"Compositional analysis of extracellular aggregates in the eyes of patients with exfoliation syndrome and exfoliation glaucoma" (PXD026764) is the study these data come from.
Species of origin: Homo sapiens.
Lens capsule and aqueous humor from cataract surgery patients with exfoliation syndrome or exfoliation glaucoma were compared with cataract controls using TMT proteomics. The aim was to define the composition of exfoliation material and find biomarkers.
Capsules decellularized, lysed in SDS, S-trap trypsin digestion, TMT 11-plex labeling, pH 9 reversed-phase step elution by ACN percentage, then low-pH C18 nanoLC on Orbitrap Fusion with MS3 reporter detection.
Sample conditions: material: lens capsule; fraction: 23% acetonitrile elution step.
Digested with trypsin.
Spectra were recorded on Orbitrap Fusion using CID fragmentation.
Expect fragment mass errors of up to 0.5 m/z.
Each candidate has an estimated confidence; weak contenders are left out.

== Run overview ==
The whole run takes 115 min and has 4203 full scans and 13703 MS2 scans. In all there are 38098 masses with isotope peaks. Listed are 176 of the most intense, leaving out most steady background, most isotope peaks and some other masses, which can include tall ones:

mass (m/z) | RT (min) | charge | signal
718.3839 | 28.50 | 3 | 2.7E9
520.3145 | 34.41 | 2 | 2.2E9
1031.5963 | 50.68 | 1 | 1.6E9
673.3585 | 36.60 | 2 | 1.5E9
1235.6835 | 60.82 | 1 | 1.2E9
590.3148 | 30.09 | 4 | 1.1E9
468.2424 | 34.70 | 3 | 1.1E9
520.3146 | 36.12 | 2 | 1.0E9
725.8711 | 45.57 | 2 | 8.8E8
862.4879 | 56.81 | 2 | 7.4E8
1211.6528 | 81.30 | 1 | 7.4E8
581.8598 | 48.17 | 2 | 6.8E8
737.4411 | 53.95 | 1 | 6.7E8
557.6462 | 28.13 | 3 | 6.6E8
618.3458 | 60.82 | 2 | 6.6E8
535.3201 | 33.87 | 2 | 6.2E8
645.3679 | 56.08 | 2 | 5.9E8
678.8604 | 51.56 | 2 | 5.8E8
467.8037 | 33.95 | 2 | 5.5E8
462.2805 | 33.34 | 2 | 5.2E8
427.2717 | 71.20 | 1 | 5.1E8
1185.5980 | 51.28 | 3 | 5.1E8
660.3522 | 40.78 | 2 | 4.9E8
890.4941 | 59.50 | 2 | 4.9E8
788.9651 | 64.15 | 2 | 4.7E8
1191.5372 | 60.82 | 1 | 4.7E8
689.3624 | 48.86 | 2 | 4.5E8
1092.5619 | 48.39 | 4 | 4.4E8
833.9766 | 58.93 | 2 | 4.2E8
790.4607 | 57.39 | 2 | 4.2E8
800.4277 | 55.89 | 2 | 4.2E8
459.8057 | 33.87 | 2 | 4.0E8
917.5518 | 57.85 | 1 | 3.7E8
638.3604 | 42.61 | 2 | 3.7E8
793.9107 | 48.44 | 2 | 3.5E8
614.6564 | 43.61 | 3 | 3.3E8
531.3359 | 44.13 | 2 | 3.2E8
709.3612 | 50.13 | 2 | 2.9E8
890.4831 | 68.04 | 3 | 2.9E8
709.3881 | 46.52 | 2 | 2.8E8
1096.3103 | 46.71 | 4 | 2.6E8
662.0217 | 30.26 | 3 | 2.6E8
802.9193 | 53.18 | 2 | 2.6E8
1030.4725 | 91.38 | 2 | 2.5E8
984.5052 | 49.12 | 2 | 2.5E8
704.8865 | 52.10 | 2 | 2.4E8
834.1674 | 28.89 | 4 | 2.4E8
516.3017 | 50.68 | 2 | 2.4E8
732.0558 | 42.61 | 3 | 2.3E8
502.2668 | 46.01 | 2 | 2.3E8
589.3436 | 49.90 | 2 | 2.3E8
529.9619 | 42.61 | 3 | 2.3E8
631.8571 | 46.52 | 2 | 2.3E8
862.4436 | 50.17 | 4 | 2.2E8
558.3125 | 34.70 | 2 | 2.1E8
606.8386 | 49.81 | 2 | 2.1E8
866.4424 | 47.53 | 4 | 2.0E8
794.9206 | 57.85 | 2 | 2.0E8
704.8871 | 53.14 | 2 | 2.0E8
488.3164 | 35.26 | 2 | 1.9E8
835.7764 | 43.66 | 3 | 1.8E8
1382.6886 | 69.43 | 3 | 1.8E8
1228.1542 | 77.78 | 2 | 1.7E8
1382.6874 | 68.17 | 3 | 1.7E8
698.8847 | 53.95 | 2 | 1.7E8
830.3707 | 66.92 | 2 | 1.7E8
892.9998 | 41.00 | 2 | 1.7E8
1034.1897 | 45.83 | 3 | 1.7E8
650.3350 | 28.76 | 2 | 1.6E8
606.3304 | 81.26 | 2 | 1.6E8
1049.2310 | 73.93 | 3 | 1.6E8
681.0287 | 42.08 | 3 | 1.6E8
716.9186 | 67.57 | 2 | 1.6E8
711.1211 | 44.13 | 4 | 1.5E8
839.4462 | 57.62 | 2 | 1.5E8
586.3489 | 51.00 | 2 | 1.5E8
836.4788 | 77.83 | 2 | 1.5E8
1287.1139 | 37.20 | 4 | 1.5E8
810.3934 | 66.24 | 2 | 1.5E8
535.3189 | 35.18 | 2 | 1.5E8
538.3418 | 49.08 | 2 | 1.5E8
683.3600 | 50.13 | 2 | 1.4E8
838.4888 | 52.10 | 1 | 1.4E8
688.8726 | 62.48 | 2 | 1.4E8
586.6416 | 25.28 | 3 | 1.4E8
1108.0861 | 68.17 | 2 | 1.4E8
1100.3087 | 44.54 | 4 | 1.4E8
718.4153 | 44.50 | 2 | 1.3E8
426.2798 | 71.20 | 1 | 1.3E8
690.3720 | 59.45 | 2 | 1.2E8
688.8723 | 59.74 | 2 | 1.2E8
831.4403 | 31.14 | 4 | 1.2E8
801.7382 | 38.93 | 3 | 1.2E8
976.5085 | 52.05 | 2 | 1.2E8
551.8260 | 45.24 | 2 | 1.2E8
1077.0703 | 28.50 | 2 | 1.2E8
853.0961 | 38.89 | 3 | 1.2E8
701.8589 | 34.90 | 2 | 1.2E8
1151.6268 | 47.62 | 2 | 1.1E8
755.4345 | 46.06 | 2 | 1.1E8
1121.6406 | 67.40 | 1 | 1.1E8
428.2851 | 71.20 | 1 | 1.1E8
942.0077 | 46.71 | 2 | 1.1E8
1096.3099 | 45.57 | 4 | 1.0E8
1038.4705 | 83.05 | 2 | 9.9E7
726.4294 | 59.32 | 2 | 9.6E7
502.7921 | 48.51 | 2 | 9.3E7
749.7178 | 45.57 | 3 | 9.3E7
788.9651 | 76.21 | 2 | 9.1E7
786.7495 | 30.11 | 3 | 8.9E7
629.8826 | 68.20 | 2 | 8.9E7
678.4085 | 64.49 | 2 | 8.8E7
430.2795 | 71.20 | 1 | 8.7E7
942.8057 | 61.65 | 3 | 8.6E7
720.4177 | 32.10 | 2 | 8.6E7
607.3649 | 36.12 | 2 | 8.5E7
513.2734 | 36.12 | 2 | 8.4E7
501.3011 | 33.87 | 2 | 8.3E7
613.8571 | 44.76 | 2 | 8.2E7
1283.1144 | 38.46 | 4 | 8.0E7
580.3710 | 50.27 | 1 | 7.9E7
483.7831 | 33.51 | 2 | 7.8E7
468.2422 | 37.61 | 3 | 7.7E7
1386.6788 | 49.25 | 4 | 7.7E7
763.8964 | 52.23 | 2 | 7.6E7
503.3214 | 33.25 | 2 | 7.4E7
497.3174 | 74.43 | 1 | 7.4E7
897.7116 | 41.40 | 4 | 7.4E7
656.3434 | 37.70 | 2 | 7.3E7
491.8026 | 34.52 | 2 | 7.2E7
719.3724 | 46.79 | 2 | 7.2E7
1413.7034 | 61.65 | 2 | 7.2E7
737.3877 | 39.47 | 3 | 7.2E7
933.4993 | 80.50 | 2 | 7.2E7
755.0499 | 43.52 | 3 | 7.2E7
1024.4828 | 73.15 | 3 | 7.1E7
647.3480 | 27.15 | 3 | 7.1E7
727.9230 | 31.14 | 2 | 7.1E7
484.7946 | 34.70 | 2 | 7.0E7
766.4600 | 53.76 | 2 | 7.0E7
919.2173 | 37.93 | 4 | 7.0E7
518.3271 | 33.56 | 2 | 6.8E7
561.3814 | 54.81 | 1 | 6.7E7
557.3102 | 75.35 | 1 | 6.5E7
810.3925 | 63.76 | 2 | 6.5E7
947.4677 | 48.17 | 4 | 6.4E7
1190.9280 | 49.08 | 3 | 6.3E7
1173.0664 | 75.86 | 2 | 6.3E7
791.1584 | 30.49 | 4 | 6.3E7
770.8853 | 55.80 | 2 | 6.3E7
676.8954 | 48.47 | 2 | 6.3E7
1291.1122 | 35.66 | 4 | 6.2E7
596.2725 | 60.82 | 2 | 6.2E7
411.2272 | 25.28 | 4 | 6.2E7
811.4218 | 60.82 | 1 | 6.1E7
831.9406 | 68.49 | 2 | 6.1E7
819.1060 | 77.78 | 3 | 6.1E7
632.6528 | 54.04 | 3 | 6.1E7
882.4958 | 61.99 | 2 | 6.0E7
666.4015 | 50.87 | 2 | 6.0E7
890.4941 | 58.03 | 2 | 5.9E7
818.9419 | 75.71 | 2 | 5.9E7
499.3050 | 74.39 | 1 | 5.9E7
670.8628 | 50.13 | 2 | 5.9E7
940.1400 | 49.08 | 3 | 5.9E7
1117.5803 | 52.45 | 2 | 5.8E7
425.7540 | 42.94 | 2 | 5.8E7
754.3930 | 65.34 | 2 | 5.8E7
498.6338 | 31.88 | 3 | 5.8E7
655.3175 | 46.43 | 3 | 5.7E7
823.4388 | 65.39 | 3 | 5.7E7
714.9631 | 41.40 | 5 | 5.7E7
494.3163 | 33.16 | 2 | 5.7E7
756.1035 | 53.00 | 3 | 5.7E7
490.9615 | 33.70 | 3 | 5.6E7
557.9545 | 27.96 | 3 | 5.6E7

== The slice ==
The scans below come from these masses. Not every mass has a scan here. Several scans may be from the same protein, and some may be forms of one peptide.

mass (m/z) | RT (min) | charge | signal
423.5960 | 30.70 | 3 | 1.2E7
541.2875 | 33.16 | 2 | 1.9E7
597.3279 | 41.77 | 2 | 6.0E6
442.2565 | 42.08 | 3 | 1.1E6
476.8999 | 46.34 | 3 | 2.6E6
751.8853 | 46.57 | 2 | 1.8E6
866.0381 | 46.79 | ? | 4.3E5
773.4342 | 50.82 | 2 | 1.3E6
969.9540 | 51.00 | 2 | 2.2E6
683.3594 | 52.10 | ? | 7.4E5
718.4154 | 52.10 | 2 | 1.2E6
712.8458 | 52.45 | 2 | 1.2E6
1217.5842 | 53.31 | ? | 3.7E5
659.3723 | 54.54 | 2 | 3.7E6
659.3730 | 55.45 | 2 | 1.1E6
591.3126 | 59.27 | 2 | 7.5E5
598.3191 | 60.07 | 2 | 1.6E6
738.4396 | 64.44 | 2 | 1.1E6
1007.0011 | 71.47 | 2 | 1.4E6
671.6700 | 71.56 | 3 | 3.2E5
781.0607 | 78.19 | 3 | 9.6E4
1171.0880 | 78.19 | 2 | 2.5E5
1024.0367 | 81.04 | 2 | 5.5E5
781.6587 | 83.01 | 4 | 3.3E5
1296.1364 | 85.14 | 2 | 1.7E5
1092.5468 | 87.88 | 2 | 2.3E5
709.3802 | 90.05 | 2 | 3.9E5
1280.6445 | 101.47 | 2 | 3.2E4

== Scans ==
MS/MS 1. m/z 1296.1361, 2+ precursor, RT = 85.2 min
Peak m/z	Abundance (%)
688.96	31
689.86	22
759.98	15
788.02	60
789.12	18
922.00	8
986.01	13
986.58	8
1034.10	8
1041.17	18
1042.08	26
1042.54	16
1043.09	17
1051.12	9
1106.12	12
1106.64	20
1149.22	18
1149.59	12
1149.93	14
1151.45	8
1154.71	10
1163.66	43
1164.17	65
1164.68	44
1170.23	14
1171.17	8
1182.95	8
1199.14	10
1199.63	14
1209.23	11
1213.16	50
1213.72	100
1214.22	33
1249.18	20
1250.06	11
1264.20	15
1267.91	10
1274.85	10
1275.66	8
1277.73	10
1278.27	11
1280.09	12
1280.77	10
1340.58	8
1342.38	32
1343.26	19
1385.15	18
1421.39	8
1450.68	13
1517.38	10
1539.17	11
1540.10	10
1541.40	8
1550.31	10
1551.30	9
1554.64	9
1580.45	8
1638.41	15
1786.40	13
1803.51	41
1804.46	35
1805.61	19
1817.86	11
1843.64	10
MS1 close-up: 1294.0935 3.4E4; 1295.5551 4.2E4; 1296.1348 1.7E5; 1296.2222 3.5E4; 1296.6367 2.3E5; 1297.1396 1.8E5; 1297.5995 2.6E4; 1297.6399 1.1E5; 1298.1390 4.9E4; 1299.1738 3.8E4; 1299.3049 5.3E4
Putative peptide: (tmt)-LVC(cam)SVPGVEGDTHFDQLQDVF
Estimated confidence: secure, 99%
Interpreted peaks:
m/z 1249.18: y10
m/z 1421.39: y12
m/z 1550.31: y13
m/z 1803.51: y16
m/z 688.96: b4
m/z 788.02: b5
m/z 1041.17: b8
m/z 1170.23: b9
m/z 1342.38: b11
m/z 1580.45: b13
m/z 922.00: b15(2+)
m/z 1164.17: b19(2+)
m/z 1213.72: b20(2+)
m/z 1786.40: y16-NH3
m/z 1209.23: b10-H2O
m/z 789.12: b5 isotope
m/z 1171.17: b9 isotope
m/z 1250.06: y10 isotope
m/z 1343.26: b11 isotope
m/z 1551.30: y13 isotope
m/z 1804.46: y16 isotope

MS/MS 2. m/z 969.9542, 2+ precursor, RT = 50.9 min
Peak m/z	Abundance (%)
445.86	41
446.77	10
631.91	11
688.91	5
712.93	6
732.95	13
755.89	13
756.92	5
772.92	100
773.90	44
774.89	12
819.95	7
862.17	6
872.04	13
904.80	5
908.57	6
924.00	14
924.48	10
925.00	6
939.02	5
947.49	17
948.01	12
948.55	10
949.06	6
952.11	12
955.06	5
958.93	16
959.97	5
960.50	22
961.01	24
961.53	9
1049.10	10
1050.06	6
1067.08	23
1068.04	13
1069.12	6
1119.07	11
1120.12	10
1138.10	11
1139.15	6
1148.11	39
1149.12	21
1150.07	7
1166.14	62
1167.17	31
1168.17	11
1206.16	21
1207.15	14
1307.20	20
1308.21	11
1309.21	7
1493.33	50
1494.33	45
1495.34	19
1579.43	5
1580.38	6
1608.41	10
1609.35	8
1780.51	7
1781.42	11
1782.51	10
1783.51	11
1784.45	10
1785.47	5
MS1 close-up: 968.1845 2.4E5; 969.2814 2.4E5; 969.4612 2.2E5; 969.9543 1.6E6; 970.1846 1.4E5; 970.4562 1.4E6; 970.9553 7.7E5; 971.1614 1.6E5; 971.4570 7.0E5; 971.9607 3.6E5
Putative peptide: (tmt)-TDWTSC(cam)SVPC(cam)GVGQR
Estimated confidence: secure, 99%
Interpreted peaks:
m/z 772.92: y7
m/z 872.04: y8
m/z 1119.07: y10
m/z 1206.16: y11
m/z 1307.20: y12
m/z 1493.33: y13
m/z 1608.41: y14
m/z 445.86: b2
m/z 631.91: b3
m/z 732.95: b4
m/z 819.95: b5
m/z 1067.08: b7
m/z 1166.14: b8
m/z 1579.43: b12
m/z 1049.10: b7-H2O
m/z 1148.11: b8-H2O
m/z 952.11: a6
m/z 960.50: precursor-H2O(2+)
m/z 446.77: b2 isotope
m/z 773.90: y7 isotope
m/z 1050.06: b7-H2O isotope
m/z 1068.04: b7 isotope
m/z 1120.12: y10 isotope
m/z 1149.12: b8-H2O isotope
m/z 1167.17: b8 isotope
m/z 1207.15: y11 isotope
m/z 1308.21: y12 isotope
m/z 1494.33: y13 isotope
m/z 1580.38: b12 isotope
m/z 1609.35: y14 isotope

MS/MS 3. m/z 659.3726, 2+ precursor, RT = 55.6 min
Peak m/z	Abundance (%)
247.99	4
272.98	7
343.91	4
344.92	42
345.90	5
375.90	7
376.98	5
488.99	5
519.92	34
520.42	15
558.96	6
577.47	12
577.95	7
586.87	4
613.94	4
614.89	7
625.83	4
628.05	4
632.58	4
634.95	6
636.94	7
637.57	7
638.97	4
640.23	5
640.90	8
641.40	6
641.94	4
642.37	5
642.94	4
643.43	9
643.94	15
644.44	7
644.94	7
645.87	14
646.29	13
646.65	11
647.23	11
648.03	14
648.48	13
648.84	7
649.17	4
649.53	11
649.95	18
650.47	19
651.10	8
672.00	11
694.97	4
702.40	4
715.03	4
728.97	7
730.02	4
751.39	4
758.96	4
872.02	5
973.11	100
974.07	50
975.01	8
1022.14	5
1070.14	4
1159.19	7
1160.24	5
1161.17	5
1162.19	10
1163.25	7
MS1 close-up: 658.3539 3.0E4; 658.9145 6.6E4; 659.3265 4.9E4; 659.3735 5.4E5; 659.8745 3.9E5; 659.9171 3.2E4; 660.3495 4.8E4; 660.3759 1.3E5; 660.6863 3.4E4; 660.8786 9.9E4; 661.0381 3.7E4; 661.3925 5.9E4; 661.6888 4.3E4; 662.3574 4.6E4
Putative peptide: (tmt)-DTLLGPGRPY
Estimated confidence: probable, 95%
Interpreted peaks:
m/z 645.87: y6
m/z 758.96: y7
m/z 872.02: y8
m/z 973.11: y9
m/z 344.92: b1
m/z 558.96: b3
m/z 672.00: b4
m/z 728.97: b5
m/z 519.92: b8(2+)
m/z 1022.14: b8-NH3
m/z 643.94: a4
m/z 649.95: precursor-H2O(2+)
m/z 730.02: b5 isotope
m/z 974.07: y9 isotope

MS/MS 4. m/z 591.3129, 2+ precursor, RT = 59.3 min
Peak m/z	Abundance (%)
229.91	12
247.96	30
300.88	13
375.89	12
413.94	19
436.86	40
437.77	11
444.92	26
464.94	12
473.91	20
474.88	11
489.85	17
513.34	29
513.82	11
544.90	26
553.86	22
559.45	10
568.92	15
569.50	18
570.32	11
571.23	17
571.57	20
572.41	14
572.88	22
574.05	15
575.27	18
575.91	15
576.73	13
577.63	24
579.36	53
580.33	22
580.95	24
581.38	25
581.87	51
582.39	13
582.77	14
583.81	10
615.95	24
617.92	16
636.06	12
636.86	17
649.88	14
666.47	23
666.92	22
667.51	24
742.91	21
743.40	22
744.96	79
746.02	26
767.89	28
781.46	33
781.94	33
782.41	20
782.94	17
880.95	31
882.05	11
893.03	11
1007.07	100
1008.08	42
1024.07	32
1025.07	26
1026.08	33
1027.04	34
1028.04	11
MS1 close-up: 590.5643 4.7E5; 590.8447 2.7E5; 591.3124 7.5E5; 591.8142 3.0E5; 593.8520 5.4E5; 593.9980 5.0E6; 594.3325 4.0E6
Putative peptide: (tmt)-ALMAEFN(deam)R
Estimated confidence: probable, 85%
Alternatives: something else (outside chance, 15%)
Interpreted peaks:
m/z 436.86: y3
m/z 636.86: y5
m/z 767.89: y6
m/z 880.95: y7
m/z 300.88: b1
m/z 413.94: b2
m/z 544.90: b3
m/z 615.95: b4
m/z 744.96: b5
m/z 1007.07: b7
m/z 581.87: precursor-H2O(2+)
m/z 437.77: y3 isotope
m/z 746.02: b5 isotope
m/z 882.05: y7 isotope
m/z 1008.08: b7 isotope

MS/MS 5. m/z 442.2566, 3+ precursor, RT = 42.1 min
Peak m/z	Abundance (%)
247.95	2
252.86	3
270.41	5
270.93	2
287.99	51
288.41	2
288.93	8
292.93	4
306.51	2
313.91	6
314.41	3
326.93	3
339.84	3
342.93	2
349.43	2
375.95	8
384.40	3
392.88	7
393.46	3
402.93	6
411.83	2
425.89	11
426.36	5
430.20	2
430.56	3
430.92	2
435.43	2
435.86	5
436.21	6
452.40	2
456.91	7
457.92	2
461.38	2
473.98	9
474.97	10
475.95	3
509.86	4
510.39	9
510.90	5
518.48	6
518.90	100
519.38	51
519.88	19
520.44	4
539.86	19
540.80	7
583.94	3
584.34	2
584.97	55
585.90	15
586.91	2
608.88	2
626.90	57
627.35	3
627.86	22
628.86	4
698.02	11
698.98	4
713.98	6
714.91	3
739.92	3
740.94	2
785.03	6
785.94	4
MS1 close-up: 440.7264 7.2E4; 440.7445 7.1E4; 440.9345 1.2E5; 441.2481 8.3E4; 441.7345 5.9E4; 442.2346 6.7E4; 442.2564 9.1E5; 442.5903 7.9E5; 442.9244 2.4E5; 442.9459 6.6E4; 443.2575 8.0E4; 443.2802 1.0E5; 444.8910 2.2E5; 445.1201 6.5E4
Putative peptide: (tmt)-LNQISHDIR
Estimated confidence: probable, 95%
Interpreted peaks:
m/z 287.99: y2
m/z 402.93: y3
m/z 539.86: y4
m/z 626.90: y5
m/z 342.93: b1
m/z 456.91: b2
m/z 584.97: b3
m/z 698.02: b4
m/z 785.03: b5
m/z 518.90: b7(2+)
m/z 425.89: y7-NH3(2+) or y7-H2O(2+)
m/z 510.39: b7-NH3(2+) or b7-H2O(2+)
m/z 457.92: b2 isotope
m/z 540.80: y4 isotope
m/z 585.90: b3 isotope
m/z 698.98: b4 isotope
m/z 785.94: b5 isotope

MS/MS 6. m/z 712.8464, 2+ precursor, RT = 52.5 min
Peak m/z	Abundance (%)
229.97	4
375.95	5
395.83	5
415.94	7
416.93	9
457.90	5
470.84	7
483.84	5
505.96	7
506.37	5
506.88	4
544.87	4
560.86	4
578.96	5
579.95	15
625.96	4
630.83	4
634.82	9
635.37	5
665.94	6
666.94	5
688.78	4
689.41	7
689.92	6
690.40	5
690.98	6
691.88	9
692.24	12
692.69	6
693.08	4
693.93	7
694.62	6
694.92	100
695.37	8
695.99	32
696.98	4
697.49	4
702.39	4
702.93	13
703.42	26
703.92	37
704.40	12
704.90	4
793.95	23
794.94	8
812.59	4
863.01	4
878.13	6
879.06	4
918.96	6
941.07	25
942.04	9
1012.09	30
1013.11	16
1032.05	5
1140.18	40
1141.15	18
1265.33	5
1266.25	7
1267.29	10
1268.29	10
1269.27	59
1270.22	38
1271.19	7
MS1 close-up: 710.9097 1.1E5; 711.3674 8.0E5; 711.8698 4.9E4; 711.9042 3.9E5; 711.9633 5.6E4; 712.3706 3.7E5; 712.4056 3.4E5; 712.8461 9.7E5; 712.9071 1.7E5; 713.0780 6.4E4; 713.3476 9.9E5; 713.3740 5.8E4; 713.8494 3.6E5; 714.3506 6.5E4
Putative peptide: (tmt)-YIC(cam)QFAQEH
Estimated confidence: secure, 99%
Interpreted peaks:
m/z 483.84: y4
m/z 630.83: y5
m/z 918.96: y7
m/z 1032.05: y8
m/z 505.96: b2
m/z 665.94: b3
m/z 793.95: b4
m/z 941.07: b5
m/z 1012.09: b6
m/z 1140.18: b7
m/z 1269.27: b8
m/z 395.83: y3-NH3
m/z 703.92: precursor-H2O(2+)
m/z 794.94: b4 isotope
m/z 942.04: b5 isotope
m/z 1013.11: b6 isotope
m/z 1141.15: b7 isotope
m/z 1270.22: b8 isotope

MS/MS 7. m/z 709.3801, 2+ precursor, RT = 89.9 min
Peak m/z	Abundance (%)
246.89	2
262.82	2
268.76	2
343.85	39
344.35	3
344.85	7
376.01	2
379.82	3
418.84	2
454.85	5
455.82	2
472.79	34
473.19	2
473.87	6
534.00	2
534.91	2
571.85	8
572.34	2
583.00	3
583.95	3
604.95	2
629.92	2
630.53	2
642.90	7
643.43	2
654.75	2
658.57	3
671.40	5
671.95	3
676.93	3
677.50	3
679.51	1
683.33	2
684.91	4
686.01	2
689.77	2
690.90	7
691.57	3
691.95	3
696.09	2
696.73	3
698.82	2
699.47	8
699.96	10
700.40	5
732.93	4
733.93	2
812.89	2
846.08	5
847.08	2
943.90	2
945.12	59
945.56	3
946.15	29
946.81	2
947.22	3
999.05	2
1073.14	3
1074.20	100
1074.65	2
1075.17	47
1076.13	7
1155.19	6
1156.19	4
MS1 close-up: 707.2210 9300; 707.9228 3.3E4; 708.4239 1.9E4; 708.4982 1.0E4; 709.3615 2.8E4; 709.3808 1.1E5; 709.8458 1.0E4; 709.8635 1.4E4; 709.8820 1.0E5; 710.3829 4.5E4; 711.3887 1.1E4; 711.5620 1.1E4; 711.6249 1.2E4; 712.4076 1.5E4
Putative peptide: (tmt)-DFLQLVEPGGGG
Estimated confidence: uncertain, 55%
Alternatives: something else (uncertain, 45%)
Interpreted peaks:
m/z 246.89: y4
m/z 343.85: y5
m/z 472.79: y6
m/z 571.85: y7
m/z 684.91: y8
m/z 1073.14: y11
m/z 732.93: b4
m/z 846.08: b5
m/z 945.12: b6
m/z 1074.20: b7
m/z 454.85: y6-H2O
m/z 699.96: precursor-H2O(2+)
m/z 455.82: y6-H2O isotope
m/z 686.01: y8 isotope
m/z 733.93: b4 isotope
m/z 847.08: b5 isotope

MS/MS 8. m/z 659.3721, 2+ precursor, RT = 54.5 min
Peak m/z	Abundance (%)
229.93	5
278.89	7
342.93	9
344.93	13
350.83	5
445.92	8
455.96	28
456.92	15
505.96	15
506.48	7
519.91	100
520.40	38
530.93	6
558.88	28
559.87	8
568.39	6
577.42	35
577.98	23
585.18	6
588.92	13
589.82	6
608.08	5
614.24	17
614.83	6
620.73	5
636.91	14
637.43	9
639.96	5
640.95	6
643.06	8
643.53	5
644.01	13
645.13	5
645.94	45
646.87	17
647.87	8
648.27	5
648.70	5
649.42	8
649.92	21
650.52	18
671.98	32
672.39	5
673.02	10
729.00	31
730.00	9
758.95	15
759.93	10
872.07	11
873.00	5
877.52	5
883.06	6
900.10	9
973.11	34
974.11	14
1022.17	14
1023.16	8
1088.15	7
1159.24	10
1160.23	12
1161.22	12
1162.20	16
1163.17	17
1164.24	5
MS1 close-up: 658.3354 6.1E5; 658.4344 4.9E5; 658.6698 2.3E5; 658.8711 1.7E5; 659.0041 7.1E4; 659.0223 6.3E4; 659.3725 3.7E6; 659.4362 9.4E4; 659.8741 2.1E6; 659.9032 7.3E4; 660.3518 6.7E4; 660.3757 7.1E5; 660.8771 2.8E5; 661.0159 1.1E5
The same precursor as scan 3. Shared peaks include scan 3's b3, b4, b5, b8(2+), y6, y7, y8 and y9.
Putative peptide: (tmt)-DTLLGPGRPY
Estimated confidence: secure, 99%
Interpreted peaks:
m/z 278.89: y2
m/z 588.92: y5
m/z 645.94: y6
m/z 758.95: y7
m/z 872.07: y8
m/z 973.11: y9
m/z 344.93: b1
m/z 445.92: b2
m/z 558.88: b3
m/z 671.98: b4
m/z 729.00: b5
m/z 883.06: b7
m/z 519.91: b8(2+)
m/z 1022.17: b8-NH3
m/z 530.93: a3
m/z 644.01: a4
m/z 649.92: precursor-H2O(2+)
m/z 559.87: b3 isotope
m/z 589.82: y5 isotope
m/z 646.87: y6 isotope
m/z 730.00: b5 isotope
m/z 873.00: y8 isotope
m/z 974.11: y9 isotope
m/z 1023.16: b8-NH3 isotope

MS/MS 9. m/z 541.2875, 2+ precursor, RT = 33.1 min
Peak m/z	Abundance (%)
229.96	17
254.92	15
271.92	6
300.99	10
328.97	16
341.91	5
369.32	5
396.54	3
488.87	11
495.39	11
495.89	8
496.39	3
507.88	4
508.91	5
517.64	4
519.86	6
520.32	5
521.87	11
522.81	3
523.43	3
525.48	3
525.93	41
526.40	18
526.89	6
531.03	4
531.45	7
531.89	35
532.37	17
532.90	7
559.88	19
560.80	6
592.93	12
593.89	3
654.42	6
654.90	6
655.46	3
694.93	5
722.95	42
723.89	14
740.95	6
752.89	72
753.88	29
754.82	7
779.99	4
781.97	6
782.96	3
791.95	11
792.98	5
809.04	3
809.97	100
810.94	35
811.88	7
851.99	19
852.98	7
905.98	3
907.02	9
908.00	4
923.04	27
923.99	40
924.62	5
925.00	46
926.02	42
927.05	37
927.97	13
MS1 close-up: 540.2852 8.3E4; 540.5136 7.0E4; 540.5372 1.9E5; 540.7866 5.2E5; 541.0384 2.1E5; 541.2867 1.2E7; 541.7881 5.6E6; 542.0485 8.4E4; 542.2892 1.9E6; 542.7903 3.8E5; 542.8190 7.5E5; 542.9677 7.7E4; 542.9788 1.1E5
Putative peptide: (tmt)-VC(cam)AYSPR
Estimated confidence: probable, 95%
Interpreted peaks:
m/z 271.92: y2
m/z 521.87: y4
m/z 592.93: y5
m/z 752.89: y6
m/z 328.97: b1
m/z 488.87: b2
m/z 559.88: b3
m/z 722.95: b4
m/z 809.97: b5
m/z 907.02: b6
m/z 254.92: y2-NH3
m/z 341.91: y3-NH3
m/z 791.95: b5-H2O
m/z 300.99: a1
m/z 522.81: y4 isotope
m/z 560.80: b3 isotope
m/z 593.89: y5 isotope
m/z 723.89: b4 isotope
m/z 753.88: y6 isotope
m/z 792.98: b5-H2O isotope
m/z 810.94: b5 isotope
m/z 908.00: b6 isotope

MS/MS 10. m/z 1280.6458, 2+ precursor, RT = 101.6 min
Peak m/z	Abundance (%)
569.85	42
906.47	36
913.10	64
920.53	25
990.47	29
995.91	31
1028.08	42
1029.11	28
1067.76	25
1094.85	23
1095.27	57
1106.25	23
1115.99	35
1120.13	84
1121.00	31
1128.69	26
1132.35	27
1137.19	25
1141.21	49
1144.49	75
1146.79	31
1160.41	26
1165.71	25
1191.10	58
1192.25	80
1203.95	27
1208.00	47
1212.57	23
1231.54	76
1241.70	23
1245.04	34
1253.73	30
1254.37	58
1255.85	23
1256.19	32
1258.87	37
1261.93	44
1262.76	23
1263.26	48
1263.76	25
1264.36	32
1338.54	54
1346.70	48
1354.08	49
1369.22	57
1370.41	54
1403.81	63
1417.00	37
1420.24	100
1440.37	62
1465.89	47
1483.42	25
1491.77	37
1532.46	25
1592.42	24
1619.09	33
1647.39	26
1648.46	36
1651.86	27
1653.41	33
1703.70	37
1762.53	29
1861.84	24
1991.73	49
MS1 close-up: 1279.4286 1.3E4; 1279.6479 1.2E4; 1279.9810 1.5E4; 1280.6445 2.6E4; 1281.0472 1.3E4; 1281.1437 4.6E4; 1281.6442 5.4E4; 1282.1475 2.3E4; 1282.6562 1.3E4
Putative peptide: (tmt)-AAVVVEDDLEVAPDFFEYFR
Estimated confidence: uncertain, 40%
Alternatives: something else (uncertain, 60%)
Interpreted peaks:
m/z 1120.13: y8
m/z 1191.10: y9
m/z 1532.46: y12
m/z 1647.39: y13
m/z 1762.53: y14
m/z 995.91: y16(2+)
m/z 1094.85: y18(2+)
m/z 913.10: b7
m/z 1028.08: b8
m/z 1141.21: b9
m/z 1440.37: b12
m/z 1029.11: b8 isotope
m/z 1121.00: y8 isotope

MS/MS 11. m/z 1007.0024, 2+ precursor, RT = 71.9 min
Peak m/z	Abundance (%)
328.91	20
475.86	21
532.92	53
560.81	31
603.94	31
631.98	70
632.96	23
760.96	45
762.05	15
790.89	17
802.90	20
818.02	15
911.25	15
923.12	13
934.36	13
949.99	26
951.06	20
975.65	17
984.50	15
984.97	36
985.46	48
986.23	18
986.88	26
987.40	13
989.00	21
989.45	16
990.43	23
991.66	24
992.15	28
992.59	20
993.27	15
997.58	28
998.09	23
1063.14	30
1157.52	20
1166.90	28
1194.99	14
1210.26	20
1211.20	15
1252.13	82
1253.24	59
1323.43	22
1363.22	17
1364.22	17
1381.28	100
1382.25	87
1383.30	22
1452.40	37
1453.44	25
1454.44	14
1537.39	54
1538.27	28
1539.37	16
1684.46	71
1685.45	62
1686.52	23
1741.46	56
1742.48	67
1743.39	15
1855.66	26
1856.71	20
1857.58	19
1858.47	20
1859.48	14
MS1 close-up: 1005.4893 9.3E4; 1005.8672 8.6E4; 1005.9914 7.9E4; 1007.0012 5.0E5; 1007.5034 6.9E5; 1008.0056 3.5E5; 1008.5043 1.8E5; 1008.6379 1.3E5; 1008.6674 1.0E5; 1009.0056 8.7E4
Putative peptide: (tmt)-VFGVEGSSAFLEC(cam)EPR
Estimated confidence: secure, 99%
Interpreted peaks:
m/z 560.81: y4
m/z 802.90: y6
m/z 949.99: y7
m/z 1252.13: y11
m/z 1381.28: y12
m/z 1537.39: y14
m/z 1684.46: y15
m/z 328.91: b1
m/z 475.86: b2
m/z 532.92: b3
m/z 631.98: b4
m/z 760.96: b5
m/z 818.02: b6
m/z 992.15: b8
m/z 1063.14: b9
m/z 1210.26: b10
m/z 1323.43: b11
m/z 1452.40: b12
m/z 1741.46: b14
m/z 1363.22: y12-H2O
m/z 603.94: a4
m/z 997.58: precursor-H2O(2+)
m/z 632.96: b4 isotope
m/z 762.05: b5 isotope
m/z 951.06: y7 isotope
m/z 1211.20: b10 isotope
m/z 1253.24: y11 isotope
m/z 1382.25: y12 isotope
m/z 1453.44: b12 isotope
m/z 1538.27: y14 isotope
m/z 1685.45: y15 isotope
m/z 1742.48: b14 isotope

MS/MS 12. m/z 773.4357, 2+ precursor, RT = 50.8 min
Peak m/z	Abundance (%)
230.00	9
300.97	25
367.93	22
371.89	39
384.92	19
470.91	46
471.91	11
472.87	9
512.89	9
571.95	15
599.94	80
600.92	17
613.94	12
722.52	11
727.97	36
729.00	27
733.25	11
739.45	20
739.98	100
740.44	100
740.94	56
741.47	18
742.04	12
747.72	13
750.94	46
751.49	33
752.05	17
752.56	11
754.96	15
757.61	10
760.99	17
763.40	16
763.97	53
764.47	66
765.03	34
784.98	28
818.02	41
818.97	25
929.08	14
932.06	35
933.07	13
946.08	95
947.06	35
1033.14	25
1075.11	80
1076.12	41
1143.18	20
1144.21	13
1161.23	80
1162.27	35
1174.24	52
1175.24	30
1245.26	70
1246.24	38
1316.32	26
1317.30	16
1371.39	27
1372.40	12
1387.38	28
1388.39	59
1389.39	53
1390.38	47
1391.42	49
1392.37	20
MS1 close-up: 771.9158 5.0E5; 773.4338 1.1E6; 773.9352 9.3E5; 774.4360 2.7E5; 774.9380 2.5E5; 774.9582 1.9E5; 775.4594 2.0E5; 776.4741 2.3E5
Putative peptide: (tmt)-AAVEQGFTQPLR
Estimated confidence: secure, 99%
Interpreted peaks:
m/z 384.92: y3
m/z 512.89: y4
m/z 613.94: y5
m/z 760.99: y6
m/z 818.02: y7
m/z 946.08: y8
m/z 1075.11: y9
m/z 1174.24: y10
m/z 1245.26: y11
m/z 300.97: b1
m/z 371.89: b2
m/z 470.91: b3
m/z 599.94: b4
m/z 727.97: b5
m/z 784.98: b6
m/z 932.06: b7
m/z 1033.14: b8
m/z 1161.23: b9
m/z 1371.39: b11
m/z 367.93: y3-NH3
m/z 929.08: y8-NH3
m/z 1143.18: b9-H2O
m/z 571.95: a4
m/z 763.97: precursor-H2O(2+)
m/z 471.91: b3 isotope
m/z 600.92: b4 isotope
m/z 818.97: y7 isotope
m/z 933.07: b7 isotope
m/z 947.06: y8 isotope
m/z 1076.12: y9 isotope
m/z 1162.27: b9 isotope
m/z 1175.24: y10 isotope
m/z 1246.24: y11 isotope
m/z 1372.40: b11 isotope

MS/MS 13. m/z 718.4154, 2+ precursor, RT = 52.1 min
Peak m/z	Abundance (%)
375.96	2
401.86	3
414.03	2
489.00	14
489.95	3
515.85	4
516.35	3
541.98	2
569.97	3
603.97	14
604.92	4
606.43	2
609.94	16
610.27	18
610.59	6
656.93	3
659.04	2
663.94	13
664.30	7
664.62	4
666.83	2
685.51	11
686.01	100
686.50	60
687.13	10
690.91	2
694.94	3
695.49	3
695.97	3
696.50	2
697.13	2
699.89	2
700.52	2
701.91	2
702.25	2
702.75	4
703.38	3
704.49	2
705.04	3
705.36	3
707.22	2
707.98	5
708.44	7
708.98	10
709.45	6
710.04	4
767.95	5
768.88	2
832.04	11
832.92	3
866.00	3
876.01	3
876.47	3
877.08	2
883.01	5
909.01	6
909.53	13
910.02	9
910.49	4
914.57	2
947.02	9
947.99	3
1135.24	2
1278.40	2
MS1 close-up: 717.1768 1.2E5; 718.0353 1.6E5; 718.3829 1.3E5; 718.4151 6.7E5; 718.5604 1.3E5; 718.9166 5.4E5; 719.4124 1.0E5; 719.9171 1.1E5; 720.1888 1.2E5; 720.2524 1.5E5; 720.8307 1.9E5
Putative peptide: (tmt)-ALGVM(ox)DDLK(tmt)
Estimated confidence: uncertain, 40%
Alternatives: something else (uncertain, 60%)
Interpreted peaks:
m/z 375.96: y1
m/z 489.00: y2
m/z 603.97: y3
m/z 866.00: y5
m/z 1135.24: y8
m/z 414.03: b2
m/z 569.97: b4
m/z 832.04: b6
m/z 947.02: b7
m/z 708.98: precursor-H2O(2+)
m/z 489.95: y2 isotope
m/z 604.92: y3 isotope
m/z 832.92: b6 isotope
m/z 947.99: b7 isotope

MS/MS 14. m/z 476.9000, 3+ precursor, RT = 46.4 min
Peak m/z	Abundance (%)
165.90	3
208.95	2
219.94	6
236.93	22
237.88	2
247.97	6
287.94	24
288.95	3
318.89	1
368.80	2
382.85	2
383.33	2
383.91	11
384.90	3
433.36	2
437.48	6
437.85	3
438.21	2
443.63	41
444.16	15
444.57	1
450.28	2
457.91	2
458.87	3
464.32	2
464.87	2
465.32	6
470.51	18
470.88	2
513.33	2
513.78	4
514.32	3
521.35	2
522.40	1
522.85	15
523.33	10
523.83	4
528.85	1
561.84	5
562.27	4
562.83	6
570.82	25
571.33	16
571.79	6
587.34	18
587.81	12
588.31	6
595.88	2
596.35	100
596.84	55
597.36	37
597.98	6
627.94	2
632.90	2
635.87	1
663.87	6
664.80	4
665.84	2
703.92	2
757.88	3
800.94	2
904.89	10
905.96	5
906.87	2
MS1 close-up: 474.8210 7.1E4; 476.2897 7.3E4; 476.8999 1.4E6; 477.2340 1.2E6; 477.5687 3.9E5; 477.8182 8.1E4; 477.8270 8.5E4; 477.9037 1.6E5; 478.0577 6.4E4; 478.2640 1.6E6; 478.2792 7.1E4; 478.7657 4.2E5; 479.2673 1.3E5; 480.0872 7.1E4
Putative peptide: VHFPFHTC(cam)DLR
Estimated confidence: secure, 99%
Interpreted peaks:
m/z 287.94: y2
m/z 522.85: y8(2+)
m/z 596.35: y9(2+)
m/z 443.63: y10(3+)
m/z 236.93: b2
m/z 383.91: b3
m/z 570.82: b9(2+)
m/z 587.81: y9-H2O(2+)
m/z 208.95: a2

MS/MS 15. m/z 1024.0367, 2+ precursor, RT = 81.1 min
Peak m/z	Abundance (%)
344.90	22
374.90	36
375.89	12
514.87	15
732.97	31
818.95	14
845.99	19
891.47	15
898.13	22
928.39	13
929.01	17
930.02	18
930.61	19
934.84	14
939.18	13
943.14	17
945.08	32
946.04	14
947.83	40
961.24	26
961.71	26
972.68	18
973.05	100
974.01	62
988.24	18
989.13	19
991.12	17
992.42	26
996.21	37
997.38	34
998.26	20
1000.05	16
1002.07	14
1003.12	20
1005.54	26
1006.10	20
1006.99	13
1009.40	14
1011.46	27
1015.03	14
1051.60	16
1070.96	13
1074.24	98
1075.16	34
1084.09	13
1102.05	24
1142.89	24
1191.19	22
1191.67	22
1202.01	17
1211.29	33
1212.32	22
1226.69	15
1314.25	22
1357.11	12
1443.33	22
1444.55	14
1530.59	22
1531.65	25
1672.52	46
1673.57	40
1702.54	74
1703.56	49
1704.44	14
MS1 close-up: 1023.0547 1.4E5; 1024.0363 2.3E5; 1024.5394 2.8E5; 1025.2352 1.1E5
Putative peptide: unidentified

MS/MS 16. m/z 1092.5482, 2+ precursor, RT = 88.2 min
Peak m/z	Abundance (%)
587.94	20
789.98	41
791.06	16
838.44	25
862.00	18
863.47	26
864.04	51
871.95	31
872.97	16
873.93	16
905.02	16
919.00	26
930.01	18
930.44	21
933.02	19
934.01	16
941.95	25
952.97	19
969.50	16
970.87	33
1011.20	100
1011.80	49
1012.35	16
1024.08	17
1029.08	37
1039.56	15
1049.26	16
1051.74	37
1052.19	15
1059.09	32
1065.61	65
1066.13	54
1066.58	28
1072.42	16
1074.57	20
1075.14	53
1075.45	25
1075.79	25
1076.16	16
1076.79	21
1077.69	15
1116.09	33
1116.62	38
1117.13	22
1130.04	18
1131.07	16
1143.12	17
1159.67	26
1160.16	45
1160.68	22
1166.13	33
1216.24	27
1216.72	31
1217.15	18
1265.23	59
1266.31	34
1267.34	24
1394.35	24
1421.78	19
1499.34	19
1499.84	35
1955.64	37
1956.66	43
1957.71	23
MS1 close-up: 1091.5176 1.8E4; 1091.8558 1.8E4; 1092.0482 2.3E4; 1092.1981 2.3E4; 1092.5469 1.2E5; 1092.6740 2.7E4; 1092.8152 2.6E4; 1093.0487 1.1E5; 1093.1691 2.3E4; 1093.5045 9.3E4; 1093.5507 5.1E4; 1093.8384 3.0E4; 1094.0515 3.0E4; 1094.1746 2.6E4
Putative peptide: no reliable match

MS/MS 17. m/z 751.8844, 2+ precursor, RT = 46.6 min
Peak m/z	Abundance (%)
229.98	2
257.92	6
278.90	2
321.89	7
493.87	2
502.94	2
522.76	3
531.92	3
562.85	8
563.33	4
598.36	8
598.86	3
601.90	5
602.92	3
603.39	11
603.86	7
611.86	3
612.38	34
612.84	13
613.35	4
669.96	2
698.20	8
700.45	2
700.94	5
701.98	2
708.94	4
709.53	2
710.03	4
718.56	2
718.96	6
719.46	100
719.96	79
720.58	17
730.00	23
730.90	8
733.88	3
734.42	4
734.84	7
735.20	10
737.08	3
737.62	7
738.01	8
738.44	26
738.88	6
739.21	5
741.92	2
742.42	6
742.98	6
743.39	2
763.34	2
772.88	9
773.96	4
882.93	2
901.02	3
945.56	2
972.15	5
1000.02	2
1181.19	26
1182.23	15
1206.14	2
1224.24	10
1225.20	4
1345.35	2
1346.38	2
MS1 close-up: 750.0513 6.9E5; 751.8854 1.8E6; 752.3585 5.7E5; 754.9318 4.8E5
Putative peptide: unidentified

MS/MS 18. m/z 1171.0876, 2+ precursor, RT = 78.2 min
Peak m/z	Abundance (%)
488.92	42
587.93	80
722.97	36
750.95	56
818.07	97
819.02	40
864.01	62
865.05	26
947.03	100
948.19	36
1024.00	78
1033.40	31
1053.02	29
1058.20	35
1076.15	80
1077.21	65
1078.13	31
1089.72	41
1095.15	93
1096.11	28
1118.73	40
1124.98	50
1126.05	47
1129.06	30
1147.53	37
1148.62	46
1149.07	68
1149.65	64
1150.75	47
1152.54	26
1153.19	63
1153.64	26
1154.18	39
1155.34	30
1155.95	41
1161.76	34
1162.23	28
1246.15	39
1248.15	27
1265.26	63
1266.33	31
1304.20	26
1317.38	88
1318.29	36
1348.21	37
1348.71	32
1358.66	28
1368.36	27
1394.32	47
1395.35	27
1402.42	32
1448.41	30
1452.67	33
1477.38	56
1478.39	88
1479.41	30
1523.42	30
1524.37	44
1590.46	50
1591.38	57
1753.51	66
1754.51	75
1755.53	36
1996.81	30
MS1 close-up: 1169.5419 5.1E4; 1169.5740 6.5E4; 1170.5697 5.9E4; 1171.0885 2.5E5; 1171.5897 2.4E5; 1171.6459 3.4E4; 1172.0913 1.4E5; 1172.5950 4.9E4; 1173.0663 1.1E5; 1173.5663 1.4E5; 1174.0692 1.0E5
Putative peptide: (tmt)-DSGVYLC(cam)AAVEQ(deam)GFTQPLR
Estimated confidence: probable, 85%
Alternatives: (tmt)-DSGVYLC(cam)AAVEQGFTQ(deam)PLR (outside chance, 10%)
The fragments leave the site open.
Interpreted peaks (top candidate):
m/z 818.07: y7
m/z 947.03: y8
m/z 1076.15: y9
m/z 1246.15: y11
m/z 1317.38: y12
m/z 1477.38: y13
m/z 1590.46: y14
m/z 1753.51: y15
m/z 1996.81: y18
m/z 488.92: b3
m/z 587.93: b4
m/z 750.95: b5
m/z 864.01: b6
m/z 1095.15: b8
m/z 1265.26: b10
m/z 1394.32: b11
m/z 1523.42: b12
m/z 1161.76: precursor-H2O(2+)
m/z 819.02: y7 isotope
m/z 865.05: b6 isotope
m/z 948.19: y8 isotope
m/z 1077.21: y9 isotope
m/z 1096.11: b8 isotope
m/z 1266.33: b10 isotope
m/z 1318.29: y12 isotope
m/z 1395.35: b11 isotope
m/z 1591.38: y14 isotope
m/z 1754.51: y15 isotope

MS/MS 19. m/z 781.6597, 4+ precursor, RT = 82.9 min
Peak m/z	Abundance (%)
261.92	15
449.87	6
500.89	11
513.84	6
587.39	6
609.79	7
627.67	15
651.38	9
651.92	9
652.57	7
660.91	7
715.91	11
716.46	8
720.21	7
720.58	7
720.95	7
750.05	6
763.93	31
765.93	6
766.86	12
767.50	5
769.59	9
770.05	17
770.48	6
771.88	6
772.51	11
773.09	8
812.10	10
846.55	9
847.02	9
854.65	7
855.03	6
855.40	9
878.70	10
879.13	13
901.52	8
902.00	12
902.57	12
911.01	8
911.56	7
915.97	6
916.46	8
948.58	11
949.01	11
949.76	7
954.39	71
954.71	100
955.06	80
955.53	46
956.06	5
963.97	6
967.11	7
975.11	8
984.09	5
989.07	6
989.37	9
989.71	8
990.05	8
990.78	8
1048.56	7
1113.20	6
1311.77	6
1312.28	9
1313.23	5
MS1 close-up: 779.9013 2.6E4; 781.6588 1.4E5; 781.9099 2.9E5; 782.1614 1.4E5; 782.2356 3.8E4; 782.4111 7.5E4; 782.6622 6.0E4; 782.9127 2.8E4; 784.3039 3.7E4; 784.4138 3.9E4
Putative peptide: (tmt)-RDPTAEQFQEELEK(tmt)FQQAIDSR
Estimated confidence: secure, 98%
Interpreted peaks:
m/z 261.92: y2
m/z 846.55: y12(2+)
m/z 1312.28: y20(2+)
m/z 500.89: b2
m/z 770.05: b5
m/z 651.92: b9(2+)
m/z 902.00: b13(2+)
m/z 769.59: b15(3+)
m/z 878.70: b18(3+)
m/z 954.71: b20(3+)

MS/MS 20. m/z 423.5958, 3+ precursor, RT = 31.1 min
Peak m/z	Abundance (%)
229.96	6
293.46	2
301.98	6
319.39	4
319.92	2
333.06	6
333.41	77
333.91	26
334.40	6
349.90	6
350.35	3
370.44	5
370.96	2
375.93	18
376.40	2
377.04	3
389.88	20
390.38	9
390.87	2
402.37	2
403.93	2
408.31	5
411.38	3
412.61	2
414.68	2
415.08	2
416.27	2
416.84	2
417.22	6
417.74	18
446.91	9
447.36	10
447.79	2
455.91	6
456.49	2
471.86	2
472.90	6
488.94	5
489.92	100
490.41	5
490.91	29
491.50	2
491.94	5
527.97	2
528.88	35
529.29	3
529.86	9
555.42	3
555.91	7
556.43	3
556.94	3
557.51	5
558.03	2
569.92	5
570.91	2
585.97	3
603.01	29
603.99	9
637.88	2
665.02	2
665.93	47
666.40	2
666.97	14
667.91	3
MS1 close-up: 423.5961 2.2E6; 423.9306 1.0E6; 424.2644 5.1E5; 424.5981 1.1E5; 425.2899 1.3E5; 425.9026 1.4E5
Putative peptide: unassigned

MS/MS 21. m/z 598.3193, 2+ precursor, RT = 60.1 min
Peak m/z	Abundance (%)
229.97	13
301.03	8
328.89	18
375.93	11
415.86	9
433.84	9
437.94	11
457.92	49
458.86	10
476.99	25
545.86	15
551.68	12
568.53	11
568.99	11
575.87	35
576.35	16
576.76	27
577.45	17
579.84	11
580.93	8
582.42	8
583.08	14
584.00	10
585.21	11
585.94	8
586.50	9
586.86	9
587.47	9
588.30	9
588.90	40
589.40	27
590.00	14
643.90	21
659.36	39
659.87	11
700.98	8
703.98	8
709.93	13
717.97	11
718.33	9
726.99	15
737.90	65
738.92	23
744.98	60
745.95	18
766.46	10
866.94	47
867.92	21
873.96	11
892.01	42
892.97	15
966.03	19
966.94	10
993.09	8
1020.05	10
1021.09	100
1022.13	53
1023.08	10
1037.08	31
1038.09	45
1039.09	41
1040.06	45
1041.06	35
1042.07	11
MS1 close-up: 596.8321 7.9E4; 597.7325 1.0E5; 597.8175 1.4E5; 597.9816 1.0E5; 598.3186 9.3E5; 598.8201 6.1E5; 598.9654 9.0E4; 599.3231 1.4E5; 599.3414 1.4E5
Putative peptide: (tmt)-VEWTFQ(deam)R
Estimated confidence: probable, 90%
Interpreted peaks:
m/z 737.90: y5
m/z 866.94: y6
m/z 328.89: b1
m/z 457.92: b2
m/z 643.90: b3
m/z 744.98: b4
m/z 892.01: b5
m/z 1021.09: b6
m/z 726.99: b4-H2O
m/z 301.03: a1
m/z 433.84: y3-NH3 or y6(2+)
m/z 588.90: precursor-H2O(2+)
m/z 458.86: b2 isotope
m/z 738.92: y5 isotope
m/z 745.95: b4 isotope
m/z 867.92: y6 isotope
m/z 892.97: b5 isotope
m/z 1022.13: b6 isotope

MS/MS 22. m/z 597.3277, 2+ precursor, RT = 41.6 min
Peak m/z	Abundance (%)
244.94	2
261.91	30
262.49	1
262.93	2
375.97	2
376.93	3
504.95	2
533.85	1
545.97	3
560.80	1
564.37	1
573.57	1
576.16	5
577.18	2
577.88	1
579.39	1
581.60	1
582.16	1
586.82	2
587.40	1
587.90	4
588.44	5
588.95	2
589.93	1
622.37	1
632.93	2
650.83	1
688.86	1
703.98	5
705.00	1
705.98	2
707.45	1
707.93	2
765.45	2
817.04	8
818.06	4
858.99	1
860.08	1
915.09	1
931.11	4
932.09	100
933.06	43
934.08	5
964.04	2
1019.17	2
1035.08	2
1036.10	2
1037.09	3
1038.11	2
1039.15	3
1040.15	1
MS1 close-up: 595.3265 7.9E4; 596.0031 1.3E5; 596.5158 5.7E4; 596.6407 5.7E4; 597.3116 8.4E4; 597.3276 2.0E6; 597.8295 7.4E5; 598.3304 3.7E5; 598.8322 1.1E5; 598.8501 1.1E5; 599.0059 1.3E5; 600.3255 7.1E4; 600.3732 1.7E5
Putative peptide: (tmt)-FQQAIDSR
Estimated confidence: probable, 95%
Interpreted peaks:
m/z 261.91: y2
m/z 504.95: b2
m/z 632.93: b3
m/z 703.98: b4
m/z 932.09: b6
m/z 817.04: y7 or b5
m/z 587.90: precursor-H2O(2+)
m/z 705.00: b4 isotope
m/z 933.06: b6 isotope

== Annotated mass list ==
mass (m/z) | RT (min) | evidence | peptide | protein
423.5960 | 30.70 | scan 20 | unassigned | -
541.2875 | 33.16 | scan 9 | (tmt)-VC(cam)AYSPR | CLEC18A (or a close relative)
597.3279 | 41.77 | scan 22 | (tmt)-FQQAIDSR | CASP14, a contaminant
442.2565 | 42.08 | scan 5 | (tmt)-LNQISHDIR | ALOX12B
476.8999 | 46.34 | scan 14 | VHFPFHTC(cam)DLR | CLEC18A (or a close relative)
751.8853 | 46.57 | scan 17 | unassigned | -
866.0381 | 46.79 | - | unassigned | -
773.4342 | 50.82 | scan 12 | (tmt)-AAVEQGFTQPLR | SEMA3B
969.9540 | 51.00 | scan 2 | (tmt)-TDWTSC(cam)SVPC(cam)GVGQR | THSD4
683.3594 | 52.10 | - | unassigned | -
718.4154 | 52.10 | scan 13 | (tmt)-ALGVM(ox)DDLK(tmt) (only a guess) | MGAT1, if the peptide is right
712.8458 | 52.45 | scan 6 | (tmt)-YIC(cam)QFAQEH | CLEC18A (or a close relative)
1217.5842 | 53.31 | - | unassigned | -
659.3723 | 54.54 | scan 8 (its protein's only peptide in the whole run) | (tmt)-DTLLGPGRPY | DCT (rests on one peptide)
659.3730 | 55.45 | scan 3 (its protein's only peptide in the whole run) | (tmt)-DTLLGPGRPY | DCT (rests on one peptide)
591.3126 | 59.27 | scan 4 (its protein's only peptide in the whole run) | (tmt)-ALMAEFN(deam)R | WSCD2 (rests on one peptide)
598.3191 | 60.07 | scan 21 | (tmt)-VEWTFQ(deam)R | SEMA3B
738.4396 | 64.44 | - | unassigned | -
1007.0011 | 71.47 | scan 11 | (tmt)-VFGVEGSSAFLEC(cam)EPR | SEMA3B
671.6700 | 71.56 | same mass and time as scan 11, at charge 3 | (tmt)-VFGVEGSSAFLEC(cam)EPR | SEMA3B
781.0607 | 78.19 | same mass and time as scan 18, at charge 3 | (tmt)-DSGVYLC(cam)AAVEQ(deam)GFTQPLR (site uncertain) | SEMA3B
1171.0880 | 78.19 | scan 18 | (tmt)-DSGVYLC(cam)AAVEQ(deam)GFTQPLR (site uncertain) | SEMA3B
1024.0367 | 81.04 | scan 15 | unassigned | -
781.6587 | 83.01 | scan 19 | (tmt)-RDPTAEQFQEELEK(tmt)FQQAIDSR | CASP14, a contaminant
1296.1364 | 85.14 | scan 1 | (tmt)-LVC(cam)SVPGVEGDTHFDQLQDVF | SEMA3B
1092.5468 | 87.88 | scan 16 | unassigned | -
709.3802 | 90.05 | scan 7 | (tmt)-DFLQLVEPGGGG (uncertain) | SEMA3B, if the peptide is right
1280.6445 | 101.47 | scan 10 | (tmt)-AAVVVEDDLEVAPDFFEYFR (only a guess) | MGAT1, if the peptide is right

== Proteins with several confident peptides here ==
- Scans 1, 11, 12, 18 and 21: 5 peptides of Semaphorin-3B (SEMA3B, Q13214). These scans cover residues 291-311, 580-595, 601-607 and 638-656 of its 749 residues. Scan 7 may belong here too.
- Scans 6, 9 and 14: 3 peptides of C-type lectin domain family 18 member A (CLEC18A, A5D8T8). These scans cover residues 179-185, 295-305 and 430-438 of its 446 residues. Each could also come from a close relative.
- Scans 19 and 22: 2 peptides of Caspase-14 (CASP14, P31944), a common contaminant. These scans cover residues 54-75 of its 242 residues.